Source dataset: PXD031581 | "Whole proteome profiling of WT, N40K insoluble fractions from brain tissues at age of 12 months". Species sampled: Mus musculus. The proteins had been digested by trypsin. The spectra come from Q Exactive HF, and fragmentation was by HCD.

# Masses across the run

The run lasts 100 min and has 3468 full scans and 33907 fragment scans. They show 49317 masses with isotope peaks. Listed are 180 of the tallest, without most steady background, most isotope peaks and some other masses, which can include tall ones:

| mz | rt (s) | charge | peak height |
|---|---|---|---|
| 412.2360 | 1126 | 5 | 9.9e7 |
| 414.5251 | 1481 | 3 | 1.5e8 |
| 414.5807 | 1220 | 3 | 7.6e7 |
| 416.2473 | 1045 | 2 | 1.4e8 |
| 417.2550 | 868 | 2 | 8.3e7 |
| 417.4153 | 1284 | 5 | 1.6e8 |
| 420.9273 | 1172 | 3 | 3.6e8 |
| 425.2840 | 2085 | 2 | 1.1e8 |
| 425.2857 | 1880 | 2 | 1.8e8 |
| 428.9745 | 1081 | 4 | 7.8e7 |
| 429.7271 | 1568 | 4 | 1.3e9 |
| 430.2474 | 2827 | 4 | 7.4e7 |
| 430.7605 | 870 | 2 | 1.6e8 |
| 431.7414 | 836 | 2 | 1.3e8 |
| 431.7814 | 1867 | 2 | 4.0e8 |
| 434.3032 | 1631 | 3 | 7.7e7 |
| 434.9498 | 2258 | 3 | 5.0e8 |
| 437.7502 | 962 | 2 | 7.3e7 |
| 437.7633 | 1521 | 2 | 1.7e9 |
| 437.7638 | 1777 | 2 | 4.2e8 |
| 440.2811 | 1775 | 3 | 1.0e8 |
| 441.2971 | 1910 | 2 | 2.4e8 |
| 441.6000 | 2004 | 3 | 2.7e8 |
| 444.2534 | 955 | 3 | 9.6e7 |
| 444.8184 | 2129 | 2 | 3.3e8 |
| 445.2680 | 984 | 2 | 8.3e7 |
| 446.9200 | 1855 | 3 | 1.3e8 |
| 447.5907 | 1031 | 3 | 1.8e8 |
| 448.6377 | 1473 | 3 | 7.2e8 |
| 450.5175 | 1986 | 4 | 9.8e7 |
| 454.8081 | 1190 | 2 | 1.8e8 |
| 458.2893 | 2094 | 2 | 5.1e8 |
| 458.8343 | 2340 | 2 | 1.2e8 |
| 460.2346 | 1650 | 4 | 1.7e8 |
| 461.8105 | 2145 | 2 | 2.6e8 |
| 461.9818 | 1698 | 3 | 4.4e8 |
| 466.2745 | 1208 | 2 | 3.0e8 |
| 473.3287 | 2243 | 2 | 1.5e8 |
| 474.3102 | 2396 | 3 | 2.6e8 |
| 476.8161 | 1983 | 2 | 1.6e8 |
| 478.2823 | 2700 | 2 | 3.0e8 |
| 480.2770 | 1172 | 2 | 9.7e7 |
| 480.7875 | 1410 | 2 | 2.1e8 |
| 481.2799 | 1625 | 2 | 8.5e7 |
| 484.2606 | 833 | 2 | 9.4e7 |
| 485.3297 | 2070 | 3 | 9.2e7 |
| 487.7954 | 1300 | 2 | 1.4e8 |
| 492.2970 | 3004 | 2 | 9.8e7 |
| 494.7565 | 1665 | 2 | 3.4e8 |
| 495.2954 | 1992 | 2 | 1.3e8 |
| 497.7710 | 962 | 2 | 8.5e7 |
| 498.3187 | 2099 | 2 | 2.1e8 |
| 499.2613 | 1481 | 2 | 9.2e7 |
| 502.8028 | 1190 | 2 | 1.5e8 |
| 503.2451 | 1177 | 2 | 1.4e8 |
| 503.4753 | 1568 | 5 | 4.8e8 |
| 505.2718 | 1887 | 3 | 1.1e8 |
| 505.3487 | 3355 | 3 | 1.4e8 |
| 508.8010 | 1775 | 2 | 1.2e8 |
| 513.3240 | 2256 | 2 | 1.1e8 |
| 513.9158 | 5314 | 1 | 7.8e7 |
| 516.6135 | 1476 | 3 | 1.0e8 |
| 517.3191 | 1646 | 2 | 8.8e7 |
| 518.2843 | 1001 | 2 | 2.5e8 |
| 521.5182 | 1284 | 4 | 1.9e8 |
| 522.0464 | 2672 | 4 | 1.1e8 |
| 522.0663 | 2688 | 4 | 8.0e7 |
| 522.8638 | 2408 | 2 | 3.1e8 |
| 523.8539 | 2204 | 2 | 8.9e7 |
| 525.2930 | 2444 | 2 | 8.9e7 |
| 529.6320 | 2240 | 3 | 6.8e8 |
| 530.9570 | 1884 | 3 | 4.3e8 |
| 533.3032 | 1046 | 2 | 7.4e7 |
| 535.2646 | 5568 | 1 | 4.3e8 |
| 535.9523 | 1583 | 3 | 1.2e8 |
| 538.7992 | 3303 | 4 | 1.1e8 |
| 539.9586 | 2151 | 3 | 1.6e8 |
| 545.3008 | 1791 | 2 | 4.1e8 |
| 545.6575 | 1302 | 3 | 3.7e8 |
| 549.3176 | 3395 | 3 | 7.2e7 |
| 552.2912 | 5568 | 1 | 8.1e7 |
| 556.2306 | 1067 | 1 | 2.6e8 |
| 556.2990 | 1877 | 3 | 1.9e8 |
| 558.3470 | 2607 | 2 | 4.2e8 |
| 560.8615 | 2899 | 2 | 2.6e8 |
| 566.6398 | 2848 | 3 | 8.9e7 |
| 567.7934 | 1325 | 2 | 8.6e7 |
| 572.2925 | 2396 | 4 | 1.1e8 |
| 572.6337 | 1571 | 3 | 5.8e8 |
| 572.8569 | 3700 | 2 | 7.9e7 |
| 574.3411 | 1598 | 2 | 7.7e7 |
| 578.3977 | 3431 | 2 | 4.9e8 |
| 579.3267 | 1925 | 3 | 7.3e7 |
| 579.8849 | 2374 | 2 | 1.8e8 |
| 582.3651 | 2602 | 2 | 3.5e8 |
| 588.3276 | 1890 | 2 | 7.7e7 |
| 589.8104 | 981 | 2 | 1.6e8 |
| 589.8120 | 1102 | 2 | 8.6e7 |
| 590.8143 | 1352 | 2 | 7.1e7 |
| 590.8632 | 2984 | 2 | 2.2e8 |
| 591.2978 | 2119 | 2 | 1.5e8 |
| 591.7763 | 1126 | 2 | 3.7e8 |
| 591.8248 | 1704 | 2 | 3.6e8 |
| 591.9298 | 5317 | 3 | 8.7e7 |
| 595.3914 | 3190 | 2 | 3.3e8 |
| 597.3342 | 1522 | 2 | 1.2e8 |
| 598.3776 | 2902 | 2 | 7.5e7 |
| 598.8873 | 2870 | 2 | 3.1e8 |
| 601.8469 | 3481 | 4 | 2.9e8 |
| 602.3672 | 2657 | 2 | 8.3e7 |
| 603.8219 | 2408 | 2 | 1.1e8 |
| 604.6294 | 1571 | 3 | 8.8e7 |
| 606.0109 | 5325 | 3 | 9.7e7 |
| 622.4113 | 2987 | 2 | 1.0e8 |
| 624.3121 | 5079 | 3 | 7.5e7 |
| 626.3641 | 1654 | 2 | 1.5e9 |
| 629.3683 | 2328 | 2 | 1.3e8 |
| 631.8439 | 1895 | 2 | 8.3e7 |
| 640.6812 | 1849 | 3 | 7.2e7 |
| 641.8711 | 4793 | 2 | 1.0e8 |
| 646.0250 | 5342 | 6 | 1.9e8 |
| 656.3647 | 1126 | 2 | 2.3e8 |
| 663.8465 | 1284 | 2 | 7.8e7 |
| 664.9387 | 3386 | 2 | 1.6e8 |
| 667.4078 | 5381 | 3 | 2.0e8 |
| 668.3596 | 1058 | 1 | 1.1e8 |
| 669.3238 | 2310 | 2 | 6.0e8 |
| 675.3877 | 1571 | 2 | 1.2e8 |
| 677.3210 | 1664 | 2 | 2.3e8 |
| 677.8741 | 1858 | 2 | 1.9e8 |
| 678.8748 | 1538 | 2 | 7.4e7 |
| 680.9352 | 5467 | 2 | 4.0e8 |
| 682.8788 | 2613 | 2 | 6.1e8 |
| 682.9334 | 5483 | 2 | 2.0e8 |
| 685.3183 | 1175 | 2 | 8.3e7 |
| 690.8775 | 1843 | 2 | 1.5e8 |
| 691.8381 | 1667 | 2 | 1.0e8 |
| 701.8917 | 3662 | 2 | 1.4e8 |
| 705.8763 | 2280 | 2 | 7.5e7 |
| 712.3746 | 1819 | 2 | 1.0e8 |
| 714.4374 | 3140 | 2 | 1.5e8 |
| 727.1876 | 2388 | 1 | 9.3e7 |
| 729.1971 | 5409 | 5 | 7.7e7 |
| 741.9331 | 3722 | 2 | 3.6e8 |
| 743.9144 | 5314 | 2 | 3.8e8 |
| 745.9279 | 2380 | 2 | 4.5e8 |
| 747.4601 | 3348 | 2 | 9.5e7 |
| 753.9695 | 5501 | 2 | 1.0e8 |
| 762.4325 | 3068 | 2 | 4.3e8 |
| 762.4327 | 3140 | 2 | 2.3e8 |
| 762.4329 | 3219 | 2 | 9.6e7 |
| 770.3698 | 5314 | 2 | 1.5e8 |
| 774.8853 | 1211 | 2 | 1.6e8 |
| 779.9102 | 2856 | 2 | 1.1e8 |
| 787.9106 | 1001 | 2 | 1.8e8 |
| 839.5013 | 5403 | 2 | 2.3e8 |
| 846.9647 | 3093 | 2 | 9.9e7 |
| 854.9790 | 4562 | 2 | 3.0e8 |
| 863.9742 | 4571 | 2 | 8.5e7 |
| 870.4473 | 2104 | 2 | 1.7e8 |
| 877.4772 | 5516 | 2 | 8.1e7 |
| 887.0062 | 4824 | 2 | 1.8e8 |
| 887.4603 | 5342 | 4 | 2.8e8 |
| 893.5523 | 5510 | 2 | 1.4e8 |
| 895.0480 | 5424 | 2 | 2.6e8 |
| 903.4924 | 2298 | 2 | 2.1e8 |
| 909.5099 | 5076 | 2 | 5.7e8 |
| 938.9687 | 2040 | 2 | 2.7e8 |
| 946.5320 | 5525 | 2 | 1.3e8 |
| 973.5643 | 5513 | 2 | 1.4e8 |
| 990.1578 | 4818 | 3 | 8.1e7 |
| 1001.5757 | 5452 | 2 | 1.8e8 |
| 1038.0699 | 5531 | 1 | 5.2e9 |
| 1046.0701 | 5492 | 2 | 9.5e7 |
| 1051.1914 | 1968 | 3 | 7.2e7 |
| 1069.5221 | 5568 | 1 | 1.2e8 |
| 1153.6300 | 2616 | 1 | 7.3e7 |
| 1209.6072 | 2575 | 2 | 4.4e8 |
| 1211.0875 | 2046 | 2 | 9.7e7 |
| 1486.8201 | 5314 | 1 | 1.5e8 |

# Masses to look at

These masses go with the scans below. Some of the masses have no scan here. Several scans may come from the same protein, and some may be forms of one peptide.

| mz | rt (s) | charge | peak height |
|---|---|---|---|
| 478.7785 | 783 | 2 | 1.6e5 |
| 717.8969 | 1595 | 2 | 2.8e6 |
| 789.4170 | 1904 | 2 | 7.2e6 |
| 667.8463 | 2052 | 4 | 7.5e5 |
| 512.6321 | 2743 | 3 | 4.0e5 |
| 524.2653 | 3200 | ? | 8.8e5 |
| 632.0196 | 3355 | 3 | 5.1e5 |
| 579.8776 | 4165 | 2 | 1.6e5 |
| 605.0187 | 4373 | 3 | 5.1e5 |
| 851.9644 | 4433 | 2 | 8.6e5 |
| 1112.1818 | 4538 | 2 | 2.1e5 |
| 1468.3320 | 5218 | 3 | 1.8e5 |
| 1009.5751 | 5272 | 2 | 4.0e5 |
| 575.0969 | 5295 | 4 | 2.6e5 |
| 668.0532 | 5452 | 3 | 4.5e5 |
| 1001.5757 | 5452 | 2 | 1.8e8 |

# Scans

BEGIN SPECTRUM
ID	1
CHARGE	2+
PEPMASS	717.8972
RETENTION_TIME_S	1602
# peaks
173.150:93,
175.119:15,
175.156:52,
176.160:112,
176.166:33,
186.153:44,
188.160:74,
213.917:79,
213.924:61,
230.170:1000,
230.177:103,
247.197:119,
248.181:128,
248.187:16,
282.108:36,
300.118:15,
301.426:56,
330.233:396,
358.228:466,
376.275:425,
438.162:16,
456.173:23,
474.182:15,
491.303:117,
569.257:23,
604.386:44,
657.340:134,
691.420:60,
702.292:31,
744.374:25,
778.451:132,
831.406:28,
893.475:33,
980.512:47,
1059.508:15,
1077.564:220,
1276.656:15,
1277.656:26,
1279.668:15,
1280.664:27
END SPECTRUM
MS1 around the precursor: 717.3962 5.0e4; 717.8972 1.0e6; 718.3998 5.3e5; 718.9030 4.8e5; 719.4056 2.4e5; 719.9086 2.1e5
Sequences that fit:
1) [+229.1629]-QPSDSSIDK[+229.1629] - 0.99
Source protein: Huntingtin (Htt, P42859)
Annotated peaks:
m/z 376.275: y1
m/z 491.303: y2
m/z 604.386: y3
m/z 691.420: y4
m/z 778.451: y5
m/z 893.475: y6
m/z 980.512: y7
m/z 1077.564: y8
m/z 358.228: b1
m/z 657.340: b4
m/z 744.374: b5
m/z 831.406: b6
m/z 1059.508: b8
m/z 330.233: a1
m/z 282.108: internal PSD-H2O
m/z 300.118: internal PSD
m/z 474.182: internal PSDSS
m/z 230.170: tag ion

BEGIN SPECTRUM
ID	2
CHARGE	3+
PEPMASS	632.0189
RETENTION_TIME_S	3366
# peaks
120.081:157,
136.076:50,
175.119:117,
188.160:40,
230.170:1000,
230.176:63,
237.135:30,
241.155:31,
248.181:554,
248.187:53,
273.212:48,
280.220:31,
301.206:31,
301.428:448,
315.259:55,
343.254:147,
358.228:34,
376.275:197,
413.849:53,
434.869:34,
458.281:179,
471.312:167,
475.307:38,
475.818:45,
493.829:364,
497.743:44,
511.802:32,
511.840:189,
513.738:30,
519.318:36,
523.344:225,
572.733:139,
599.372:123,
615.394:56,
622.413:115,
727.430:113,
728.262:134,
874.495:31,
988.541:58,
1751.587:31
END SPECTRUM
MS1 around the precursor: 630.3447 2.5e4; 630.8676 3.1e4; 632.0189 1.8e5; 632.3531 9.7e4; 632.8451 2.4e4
Sequences that fit:
1) [+229.1629]-LQQQFNM[+15.9949]HVFK[+229.1629] - 0.99
Source protein: Unconventional myosin-Va (Myo5a, Q99104)
Annotated peaks:
m/z 376.275: y1
m/z 523.344: y2
m/z 622.413: y3
m/z 343.254: b1
m/z 471.312: b2
m/z 599.372: b3
m/z 727.430: b4
m/z 874.495: b5
m/z 988.541: b6
m/z 315.259: a1
m/z 120.081: imm. F
m/z 230.170: tag ion

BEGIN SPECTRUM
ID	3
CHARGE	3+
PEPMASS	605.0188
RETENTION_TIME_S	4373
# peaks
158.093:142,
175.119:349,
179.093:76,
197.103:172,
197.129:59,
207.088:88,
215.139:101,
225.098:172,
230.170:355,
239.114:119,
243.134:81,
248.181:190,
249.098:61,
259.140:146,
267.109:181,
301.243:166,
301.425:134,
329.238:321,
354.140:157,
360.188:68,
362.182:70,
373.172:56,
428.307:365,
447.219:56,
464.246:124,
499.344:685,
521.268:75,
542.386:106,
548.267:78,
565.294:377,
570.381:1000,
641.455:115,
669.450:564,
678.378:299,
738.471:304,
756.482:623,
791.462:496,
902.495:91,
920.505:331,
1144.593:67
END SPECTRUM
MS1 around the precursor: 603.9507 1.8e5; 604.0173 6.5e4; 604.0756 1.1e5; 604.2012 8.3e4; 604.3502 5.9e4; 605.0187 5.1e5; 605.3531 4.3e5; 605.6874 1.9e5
Sequences that fit:
1) [+229.1629]-VVAAVSHELITSTTR - 0.99
Source protein: Huntingtin (Htt, P42859)
Annotated peaks:
m/z 175.119: y1
m/z 464.246: y4
m/z 565.294: y5
m/z 678.378: y6
m/z 791.462: y7
m/z 920.505: y8
m/z 1144.593: y10
m/z 329.238: b1
m/z 428.307: b2
m/z 499.344: b3
m/z 570.381: b4
m/z 669.450: b5
m/z 756.482: b6
m/z 158.093: y1-NH3
m/z 259.140: y2-NH3
m/z 360.188: y3-NH3
m/z 447.219: y4-NH3
m/z 548.267: y5-NH3
m/z 902.495: y8-H2O
m/z 738.471: b6-H2O
m/z 301.243: a1
m/z 542.386: a4
m/z 641.455: a5
m/z 197.103: internal SH-CO
m/z 197.129: internal IT-H2O
m/z 207.088: internal SH-H2O
m/z 215.139: internal IT
m/z 225.098: internal SH
m/z 239.114: internal HE-CO
m/z 243.134: internal EL
m/z 249.098: internal HE-H2O
m/z 267.109: internal HE
m/z 354.140: internal SHE
m/z 230.170: tag ion

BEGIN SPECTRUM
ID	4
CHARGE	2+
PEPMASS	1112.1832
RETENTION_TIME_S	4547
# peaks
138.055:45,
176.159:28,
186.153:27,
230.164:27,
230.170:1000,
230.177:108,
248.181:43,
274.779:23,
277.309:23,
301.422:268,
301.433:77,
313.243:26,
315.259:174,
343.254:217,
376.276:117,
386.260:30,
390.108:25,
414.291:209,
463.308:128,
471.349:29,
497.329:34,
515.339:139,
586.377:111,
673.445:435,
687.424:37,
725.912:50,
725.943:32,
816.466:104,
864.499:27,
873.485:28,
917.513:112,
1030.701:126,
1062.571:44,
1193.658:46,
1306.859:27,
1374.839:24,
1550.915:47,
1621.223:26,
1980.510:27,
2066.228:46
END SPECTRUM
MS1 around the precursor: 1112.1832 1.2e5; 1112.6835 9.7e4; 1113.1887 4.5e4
Sequences that fit:
1) [+229.1629]-LATATETYIK[+229.1629]PISK[+229.1629] - 0.99
Source protein: Unconventional myosin-Va (Myo5a, Q99104)
Annotated peaks:
m/z 376.276: y1
m/z 463.308: y2
m/z 673.445: y4
m/z 1030.701: y5
m/z 1306.859: y7
m/z 343.254: b1
m/z 414.291: b2
m/z 515.339: b3
m/z 586.377: b4
m/z 687.424: b5
m/z 816.466: b6
m/z 917.513: b7
m/z 1193.658: b9
m/z 1550.915: b10
m/z 497.329: b3-H2O
m/z 1062.571: b8-H2O
m/z 315.259: a1
m/z 471.349: internal IK[+229.1629]
m/z 230.170: tag ion

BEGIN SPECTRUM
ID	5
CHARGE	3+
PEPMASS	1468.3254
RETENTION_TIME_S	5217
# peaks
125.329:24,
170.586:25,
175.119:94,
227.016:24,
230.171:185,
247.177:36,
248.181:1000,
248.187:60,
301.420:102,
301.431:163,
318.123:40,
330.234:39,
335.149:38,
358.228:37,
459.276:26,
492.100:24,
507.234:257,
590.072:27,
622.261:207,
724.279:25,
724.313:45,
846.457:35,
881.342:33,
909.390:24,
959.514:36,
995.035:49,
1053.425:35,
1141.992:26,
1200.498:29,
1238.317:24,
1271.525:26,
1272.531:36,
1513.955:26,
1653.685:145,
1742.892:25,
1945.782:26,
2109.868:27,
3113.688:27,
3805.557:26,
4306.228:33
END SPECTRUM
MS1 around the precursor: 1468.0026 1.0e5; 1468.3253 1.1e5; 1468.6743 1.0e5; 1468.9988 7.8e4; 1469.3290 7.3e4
Sequences that fit:
1) [+229.1629]-EGM[+15.9949]C[+57.0215]RQTFTGHESDINAIC[+57.0215]FFPNGNAFATGSDDATC[+57.0215]R via the M+3 peak - 0.75
2) [+229.1629]-EGM[+15.9949]C[+57.0215]RQTFTGHESDIN[+0.9840]AIC[+57.0215]FFPNGNAFATGSDDATC[+57.0215]R via the M+2 peak - 0.05
3) anything else - 0.20
The extra dalton could be deamidation or an isotope peak.
Source protein: Guanine nucleotide-binding protein G(I)/G(S)/G(T) subunit beta-1 (Gnb1, P62874), if the peptide is right
Annotated peaks, taking the likeliest candidate:
m/z 175.119: y1
m/z 335.149: y2
m/z 507.234: y4
m/z 622.261: y5
m/z 881.342: y8
m/z 1053.425: y10
m/z 1200.498: y11
m/z 1271.525: y12
m/z 1653.685: y16
m/z 318.123: y2-NH3
m/z 230.171: tag ion
m/z 1272.531: y12 iso1

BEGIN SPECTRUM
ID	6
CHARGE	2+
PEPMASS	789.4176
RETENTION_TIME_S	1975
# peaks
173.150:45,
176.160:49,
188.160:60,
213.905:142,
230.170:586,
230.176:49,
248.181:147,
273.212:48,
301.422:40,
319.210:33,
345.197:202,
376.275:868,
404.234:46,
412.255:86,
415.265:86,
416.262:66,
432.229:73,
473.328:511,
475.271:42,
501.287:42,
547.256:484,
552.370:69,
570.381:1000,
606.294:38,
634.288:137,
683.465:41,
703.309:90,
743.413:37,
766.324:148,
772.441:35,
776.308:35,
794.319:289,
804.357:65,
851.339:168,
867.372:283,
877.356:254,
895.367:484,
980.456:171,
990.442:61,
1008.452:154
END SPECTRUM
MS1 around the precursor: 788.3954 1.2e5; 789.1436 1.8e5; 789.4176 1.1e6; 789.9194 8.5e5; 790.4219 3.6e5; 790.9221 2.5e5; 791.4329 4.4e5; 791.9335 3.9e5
Sequences that fit:
1) [+229.1629]-DSDSC[+57.0215]TIPPK[+229.1629] - 0.99
Source protein: Unconventional myosin-Va (Myo5a, Q99104)
Annotated peaks:
m/z 376.275: y1
m/z 473.328: y2
m/z 570.381: y3
m/z 683.465: y4
m/z 345.197: b1
m/z 432.229: b2
m/z 547.256: b3
m/z 634.288: b4
m/z 794.319: b5
m/z 895.367: b6
m/z 1008.452: b7
m/z 552.370: y3-H2O
m/z 776.308: b5-H2O
m/z 877.356: b6-H2O
m/z 990.442: b7-H2O
m/z 404.234: a2
m/z 606.294: a4
m/z 766.324: a5
m/z 867.372: a6
m/z 980.456: a7
m/z 230.170: tag ion

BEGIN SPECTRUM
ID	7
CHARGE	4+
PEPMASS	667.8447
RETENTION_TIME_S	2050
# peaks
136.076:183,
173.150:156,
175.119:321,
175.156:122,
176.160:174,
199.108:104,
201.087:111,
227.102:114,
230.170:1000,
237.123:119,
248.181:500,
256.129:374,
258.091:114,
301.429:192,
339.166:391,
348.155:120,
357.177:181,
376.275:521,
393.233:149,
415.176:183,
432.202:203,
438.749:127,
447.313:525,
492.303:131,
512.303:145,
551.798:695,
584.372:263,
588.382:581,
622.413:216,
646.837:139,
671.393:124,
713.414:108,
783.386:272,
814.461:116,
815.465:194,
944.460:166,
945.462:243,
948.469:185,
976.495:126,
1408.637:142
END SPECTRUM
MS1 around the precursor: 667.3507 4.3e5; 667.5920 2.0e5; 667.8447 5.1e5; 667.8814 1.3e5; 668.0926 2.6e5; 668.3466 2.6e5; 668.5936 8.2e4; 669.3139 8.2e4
Sequences that fit:
1) [+229.1629]-YVTRDEVAEASDPESK[+229.1629]PC[+57.0215]R via the M+1 peak - 0.90
Source protein: Huntingtin (Htt, P42859)
Annotated peaks:
m/z 175.119: y1
m/z 432.202: y3
m/z 438.749: y5++
m/z 551.798: y7++
m/z 393.233: b1
m/z 492.303: b2
m/z 646.837: b9++
m/z 783.386: b12++
m/z 415.176: y3-NH3
m/z 976.495: b6-NH3
m/z 671.393: internal PESK[+229.1629]
m/z 136.076: imm. Y
m/z 230.170: tag ion

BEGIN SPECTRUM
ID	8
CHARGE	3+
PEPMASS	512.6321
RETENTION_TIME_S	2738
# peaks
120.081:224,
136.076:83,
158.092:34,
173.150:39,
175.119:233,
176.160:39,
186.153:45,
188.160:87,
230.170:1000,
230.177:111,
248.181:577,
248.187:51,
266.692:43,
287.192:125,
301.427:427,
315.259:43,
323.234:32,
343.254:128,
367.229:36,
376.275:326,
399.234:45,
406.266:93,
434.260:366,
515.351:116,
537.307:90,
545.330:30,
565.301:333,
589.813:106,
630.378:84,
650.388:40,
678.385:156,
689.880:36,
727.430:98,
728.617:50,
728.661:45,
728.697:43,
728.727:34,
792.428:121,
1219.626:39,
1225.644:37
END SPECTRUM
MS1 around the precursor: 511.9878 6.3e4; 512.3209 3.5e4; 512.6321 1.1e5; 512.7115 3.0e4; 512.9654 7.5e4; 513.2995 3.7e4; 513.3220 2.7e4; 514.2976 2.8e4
Sequences that fit:
1) [+229.1629]-GFMLNPDRK[+229.1629] - 0.99
Source protein: Matrilin-2 (Matn2, O08746)
Annotated peaks:
m/z 376.275: y1
m/z 266.692: y2++
m/z 287.192: b1
m/z 434.260: b2
m/z 565.301: b3
m/z 678.385: b4
m/z 792.428: b5
m/z 515.351: y2-NH3
m/z 630.378: y3-NH3
m/z 727.430: y4-NH3
m/z 406.266: a2
m/z 537.307: a3
m/z 650.388: a4
m/z 120.081: imm. F
m/z 230.170: tag ion

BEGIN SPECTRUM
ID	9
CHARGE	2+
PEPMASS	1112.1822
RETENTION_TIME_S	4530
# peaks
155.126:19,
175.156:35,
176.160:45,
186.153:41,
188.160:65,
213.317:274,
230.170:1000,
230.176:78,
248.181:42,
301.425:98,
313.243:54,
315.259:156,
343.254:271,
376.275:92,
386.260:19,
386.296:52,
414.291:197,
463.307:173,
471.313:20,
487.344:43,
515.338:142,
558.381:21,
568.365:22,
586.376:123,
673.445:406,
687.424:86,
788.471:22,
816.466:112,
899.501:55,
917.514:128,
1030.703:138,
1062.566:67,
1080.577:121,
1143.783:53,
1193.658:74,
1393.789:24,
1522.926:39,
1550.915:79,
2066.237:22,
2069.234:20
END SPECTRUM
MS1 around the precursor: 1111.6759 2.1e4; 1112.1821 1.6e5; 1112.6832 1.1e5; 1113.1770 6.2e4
The same precursor as scan 4 and at about the same time. Shared peaks include that scan's b6, b7, b9, b10, y1, y2, y4 and y5.
Sequences that fit:
1) [+229.1629]-LATATETYIK[+229.1629]PISK[+229.1629] - 0.99
Source protein: Unconventional myosin-Va (Myo5a, Q99104)
Annotated peaks:
m/z 376.275: y1
m/z 463.307: y2
m/z 673.445: y4
m/z 1030.703: y5
m/z 1143.783: y6
m/z 343.254: b1
m/z 414.291: b2
m/z 515.338: b3
m/z 586.376: b4
m/z 687.424: b5
m/z 816.466: b6
m/z 917.514: b7
m/z 1080.577: b8
m/z 1193.658: b9
m/z 1550.915: b10
m/z 558.381: y3-H2O
m/z 568.365: b4-H2O
m/z 899.501: b7-H2O
m/z 1062.566: b8-H2O
m/z 315.259: a1
m/z 386.296: a2
m/z 487.344: a3
m/z 788.471: a6
m/z 1522.926: a10
m/z 230.170: tag ion

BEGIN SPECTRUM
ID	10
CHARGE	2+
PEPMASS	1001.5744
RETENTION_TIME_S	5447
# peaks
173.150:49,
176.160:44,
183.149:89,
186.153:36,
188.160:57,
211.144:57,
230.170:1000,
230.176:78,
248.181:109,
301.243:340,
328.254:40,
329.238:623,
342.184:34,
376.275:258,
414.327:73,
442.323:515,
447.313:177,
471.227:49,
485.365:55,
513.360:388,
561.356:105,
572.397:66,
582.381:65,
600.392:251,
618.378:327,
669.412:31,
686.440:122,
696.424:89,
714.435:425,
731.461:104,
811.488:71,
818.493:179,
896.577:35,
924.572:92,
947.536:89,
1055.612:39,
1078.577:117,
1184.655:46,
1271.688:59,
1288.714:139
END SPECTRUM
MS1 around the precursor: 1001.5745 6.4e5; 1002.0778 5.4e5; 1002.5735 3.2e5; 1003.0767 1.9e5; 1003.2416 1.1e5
Sequences that fit:
1) [+229.1629]-VLASNPIMESIGNAK[+229.1629] - 0.99
Source protein: Unconventional myosin-Va (Myo5a, Q99104)
Annotated peaks:
m/z 376.275: y1
m/z 447.313: y2
m/z 561.356: y3
m/z 618.378: y4
m/z 731.461: y5
m/z 818.493: y6
m/z 947.536: y7
m/z 1078.577: y8
m/z 1288.714: y10
m/z 329.238: b1
m/z 442.323: b2
m/z 513.360: b3
m/z 600.392: b4
m/z 714.435: b5
m/z 811.488: b6
m/z 924.572: b7
m/z 1055.612: b8
m/z 1184.655: b9
m/z 1271.688: b10
m/z 582.381: b4-H2O
m/z 696.424: b5-H2O
m/z 301.243: a1
m/z 414.327: a2
m/z 485.365: a3
m/z 572.397: a4
m/z 686.440: a5
m/z 896.577: a7
m/z 183.149: internal PI-CO
m/z 211.144: internal PI
m/z 342.184: internal PIM
m/z 471.227: internal PIME
m/z 230.170: tag ion

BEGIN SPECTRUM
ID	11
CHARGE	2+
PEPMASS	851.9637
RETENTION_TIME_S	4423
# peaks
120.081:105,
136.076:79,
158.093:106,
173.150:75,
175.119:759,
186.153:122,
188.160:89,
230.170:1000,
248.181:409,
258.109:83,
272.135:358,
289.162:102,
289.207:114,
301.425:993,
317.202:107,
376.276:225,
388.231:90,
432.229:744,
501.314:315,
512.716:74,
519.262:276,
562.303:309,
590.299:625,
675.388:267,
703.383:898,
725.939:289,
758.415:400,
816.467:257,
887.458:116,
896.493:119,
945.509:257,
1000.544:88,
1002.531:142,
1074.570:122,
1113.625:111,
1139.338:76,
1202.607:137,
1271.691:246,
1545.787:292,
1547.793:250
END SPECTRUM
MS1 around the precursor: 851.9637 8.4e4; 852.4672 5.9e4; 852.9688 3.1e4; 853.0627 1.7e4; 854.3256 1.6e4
Sequences that fit:
1) [+229.1629]-SDSALLEGAELVNR - 0.99
Source protein: Huntingtin (Htt, P42859)
Annotated peaks:
m/z 175.119: y1
m/z 289.162: y2
m/z 388.231: y3
m/z 501.314: y4
m/z 758.415: y7
m/z 887.458: y8
m/z 1000.544: y9
m/z 1113.625: y10
m/z 1271.691: y12
m/z 317.202: b1
m/z 432.229: b2
m/z 519.262: b3
m/z 590.299: b4
m/z 703.383: b5
m/z 816.467: b6
m/z 945.509: b7
m/z 1002.531: b8
m/z 1202.607: b10
m/z 158.093: y1-NH3
m/z 272.135: y2-NH3
m/z 289.207: a1
m/z 562.303: a4
m/z 675.388: a5
m/z 258.109: internal EGA
m/z 230.170: tag ion

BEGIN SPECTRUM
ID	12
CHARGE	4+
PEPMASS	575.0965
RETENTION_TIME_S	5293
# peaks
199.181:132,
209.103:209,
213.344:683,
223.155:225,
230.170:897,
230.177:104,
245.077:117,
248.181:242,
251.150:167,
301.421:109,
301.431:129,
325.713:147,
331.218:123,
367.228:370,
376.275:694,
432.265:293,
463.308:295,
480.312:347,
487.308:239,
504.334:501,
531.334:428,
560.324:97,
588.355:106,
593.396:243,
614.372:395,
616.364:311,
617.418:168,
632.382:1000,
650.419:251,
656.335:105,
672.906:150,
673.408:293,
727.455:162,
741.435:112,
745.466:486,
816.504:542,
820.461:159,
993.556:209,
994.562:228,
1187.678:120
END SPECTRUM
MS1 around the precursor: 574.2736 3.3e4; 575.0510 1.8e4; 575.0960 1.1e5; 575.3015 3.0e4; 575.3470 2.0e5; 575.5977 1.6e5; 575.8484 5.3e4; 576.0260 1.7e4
Sequences that fit:
1) [+229.1629]-TTVTLAHLLAAREDLSK[+229.1629] - 0.99
Source protein: Protein FAM98B (Fam98b, Q80VD1)
Annotated peaks:
m/z 376.275: y1
m/z 463.308: y2
m/z 820.461: y5
m/z 616.364: y9++
m/z 672.906: y10++
m/z 741.435: y11++
m/z 331.218: b1
m/z 432.265: b2
m/z 531.334: b3
m/z 632.382: b4
m/z 745.466: b5
m/z 816.504: b6
m/z 223.155: y2-H2O++
m/z 673.408: y4-H2O
m/z 614.372: b4-H2O
m/z 727.455: b5-H2O
m/z 209.103: internal AH
m/z 245.077: internal ED
m/z 251.150: internal HL
m/z 230.170: tag ion

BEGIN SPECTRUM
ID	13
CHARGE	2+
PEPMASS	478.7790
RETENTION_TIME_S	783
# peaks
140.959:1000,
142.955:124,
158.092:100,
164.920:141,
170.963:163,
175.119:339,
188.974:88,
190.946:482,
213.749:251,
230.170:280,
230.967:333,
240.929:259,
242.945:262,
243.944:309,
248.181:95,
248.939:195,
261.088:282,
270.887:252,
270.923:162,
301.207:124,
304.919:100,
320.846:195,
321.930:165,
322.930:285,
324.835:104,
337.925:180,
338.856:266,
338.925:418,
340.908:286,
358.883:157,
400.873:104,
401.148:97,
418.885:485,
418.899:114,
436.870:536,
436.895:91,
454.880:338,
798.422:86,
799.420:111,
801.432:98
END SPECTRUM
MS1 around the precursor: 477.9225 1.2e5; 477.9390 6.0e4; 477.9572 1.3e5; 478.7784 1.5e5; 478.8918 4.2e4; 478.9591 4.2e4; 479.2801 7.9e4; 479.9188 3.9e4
Sequences that fit:
1) [+229.1629]-ANNPGVR - 0.15
2) [+229.1629]-AHTGSVR - 0.15
3) anything else - 0.70
Different peptides fit this precursor.
Annotated peaks, taking the likeliest candidate:
m/z 175.119: y1
m/z 301.207: b1
m/z 158.092: y1-NH3
m/z 230.170: tag ion

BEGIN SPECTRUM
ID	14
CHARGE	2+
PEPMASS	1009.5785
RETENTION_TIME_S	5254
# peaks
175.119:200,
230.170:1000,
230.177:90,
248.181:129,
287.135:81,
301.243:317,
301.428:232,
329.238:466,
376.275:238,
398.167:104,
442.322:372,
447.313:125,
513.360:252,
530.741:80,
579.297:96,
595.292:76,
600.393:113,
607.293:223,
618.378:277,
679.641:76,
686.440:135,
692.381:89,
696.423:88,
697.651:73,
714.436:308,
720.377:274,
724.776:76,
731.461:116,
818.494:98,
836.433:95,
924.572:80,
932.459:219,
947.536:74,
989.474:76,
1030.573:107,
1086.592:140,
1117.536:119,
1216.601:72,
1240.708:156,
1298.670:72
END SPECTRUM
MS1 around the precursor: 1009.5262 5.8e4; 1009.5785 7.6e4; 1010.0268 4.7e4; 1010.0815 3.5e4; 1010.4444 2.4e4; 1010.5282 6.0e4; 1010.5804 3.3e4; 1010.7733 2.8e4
Relative to scan 10, the neutral mass is about 16.01 Da heavier. Recurring here: scan 10's b5, b7, y1, y2, y4, y5, y6 and y7.
Sequences that fit:
1) [+229.1629]-VLASNPIM[+15.9949]ESIGNAK[+229.1629] - 0.90
Source protein: Unconventional myosin-Va (Myo5a, Q99104)
Annotated peaks:
m/z 376.275: y1
m/z 447.313: y2
m/z 618.378: y4
m/z 731.461: y5
m/z 818.494: y6
m/z 947.536: y7
m/z 329.238: b1
m/z 442.322: b2
m/z 513.360: b3
m/z 600.393: b4
m/z 714.436: b5
m/z 924.572: b7
m/z 1030.573: y8-CH4SO
m/z 1240.708: y10-CH4SO
m/z 696.423: b5-H2O
m/z 301.243: a1
m/z 686.440: a5
m/z 230.170: tag ion

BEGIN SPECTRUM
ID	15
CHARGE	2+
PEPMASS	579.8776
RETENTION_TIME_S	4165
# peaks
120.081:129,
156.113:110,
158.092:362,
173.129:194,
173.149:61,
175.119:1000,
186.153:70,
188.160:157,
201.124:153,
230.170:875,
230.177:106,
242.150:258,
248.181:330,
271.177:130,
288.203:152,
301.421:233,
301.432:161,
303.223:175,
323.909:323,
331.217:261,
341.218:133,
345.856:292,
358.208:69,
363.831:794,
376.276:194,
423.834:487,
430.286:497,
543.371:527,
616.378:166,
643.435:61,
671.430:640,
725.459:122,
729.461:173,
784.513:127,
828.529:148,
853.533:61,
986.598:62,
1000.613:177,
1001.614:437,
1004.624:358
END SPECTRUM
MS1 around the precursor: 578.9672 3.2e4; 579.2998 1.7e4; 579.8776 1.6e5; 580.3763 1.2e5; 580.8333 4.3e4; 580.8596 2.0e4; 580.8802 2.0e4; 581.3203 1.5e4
Sequences that fit:
1) [+229.1629]-TVLQLSLR - 0.99
Source protein: Serine/threonine-protein kinase VRK1 (Vrk1, Q80X41)
Annotated peaks:
m/z 175.119: y1
m/z 288.203: y2
m/z 616.378: y5
m/z 729.461: y6
m/z 828.529: y7
m/z 331.217: b1
m/z 430.286: b2
m/z 543.371: b3
m/z 671.430: b4
m/z 784.513: b5
m/z 158.092: y1-NH3
m/z 271.177: y2-NH3
m/z 358.208: y3-NH3
m/z 853.533: b6-H2O
m/z 303.223: a1
m/z 643.435: a4
m/z 173.129: internal LS-CO
m/z 201.124: internal LS
m/z 242.150: internal LQ
m/z 341.218: internal VLQ
m/z 230.170: tag ion

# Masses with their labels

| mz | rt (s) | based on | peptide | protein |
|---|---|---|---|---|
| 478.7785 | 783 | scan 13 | [+229.1629]-ANNPGVR (only a guess) | - |
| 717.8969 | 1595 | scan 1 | [+229.1629]-QPSDSSIDK[+229.1629] | Htt |
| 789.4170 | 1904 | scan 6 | [+229.1629]-DSDSC[+57.0215]TIPPK[+229.1629] | Myo5a |
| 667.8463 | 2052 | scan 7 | [+229.1629]-YVTRDEVAEASDPESK[+229.1629]PC[+57.0215]R via the M+1 peak | Htt |
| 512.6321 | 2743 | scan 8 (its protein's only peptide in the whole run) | [+229.1629]-GFMLNPDRK[+229.1629] | Matn2 (rests on one peptide) |
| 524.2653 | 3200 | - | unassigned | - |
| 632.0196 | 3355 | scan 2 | [+229.1629]-LQQQFNM[+15.9949]HVFK[+229.1629] | Myo5a |
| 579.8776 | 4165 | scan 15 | [+229.1629]-TVLQLSLR | Vrk1 |
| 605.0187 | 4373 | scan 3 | [+229.1629]-VVAAVSHELITSTTR | Htt |
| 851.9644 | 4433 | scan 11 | [+229.1629]-SDSALLEGAELVNR | Htt |
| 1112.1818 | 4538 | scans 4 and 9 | [+229.1629]-LATATETYIK[+229.1629]PISK[+229.1629] | Myo5a |
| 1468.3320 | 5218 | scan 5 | [+229.1629]-EGM[+15.9949]C[+57.0215]RQTFTGHESDINAIC[+57.0215]FFPNGNAFATGSDDATC[+57.0215]R via the M+3 peak (uncertain) | Gnb1, if the peptide is right |
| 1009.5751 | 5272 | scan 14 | [+229.1629]-VLASNPIM[+15.9949]ESIGNAK[+229.1629] | Myo5a |
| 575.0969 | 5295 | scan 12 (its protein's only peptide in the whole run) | [+229.1629]-TTVTLAHLLAAREDLSK[+229.1629] | Fam98b (rests on one peptide) |
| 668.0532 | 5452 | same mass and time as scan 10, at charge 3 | [+229.1629]-VLASNPIMESIGNAK[+229.1629] | Myo5a |
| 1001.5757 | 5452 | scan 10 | [+229.1629]-VLASNPIMESIGNAK[+229.1629] | Myo5a |

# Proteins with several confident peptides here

- Scans 1, 3, 7 and 11: 4 peptides of Huntingtin (Htt, P42859). These scans cover residues 618-645, 985-999 and 2091-2104 of its 3119 residues.
- Scans 2, 4, 6, 9, 10 and 14: 4 peptides of Unconventional myosin-Va (Myo5a, Q99104). These scans cover residues 196-210, 344-353, 380-393 and 461-471 of its 1853 residues.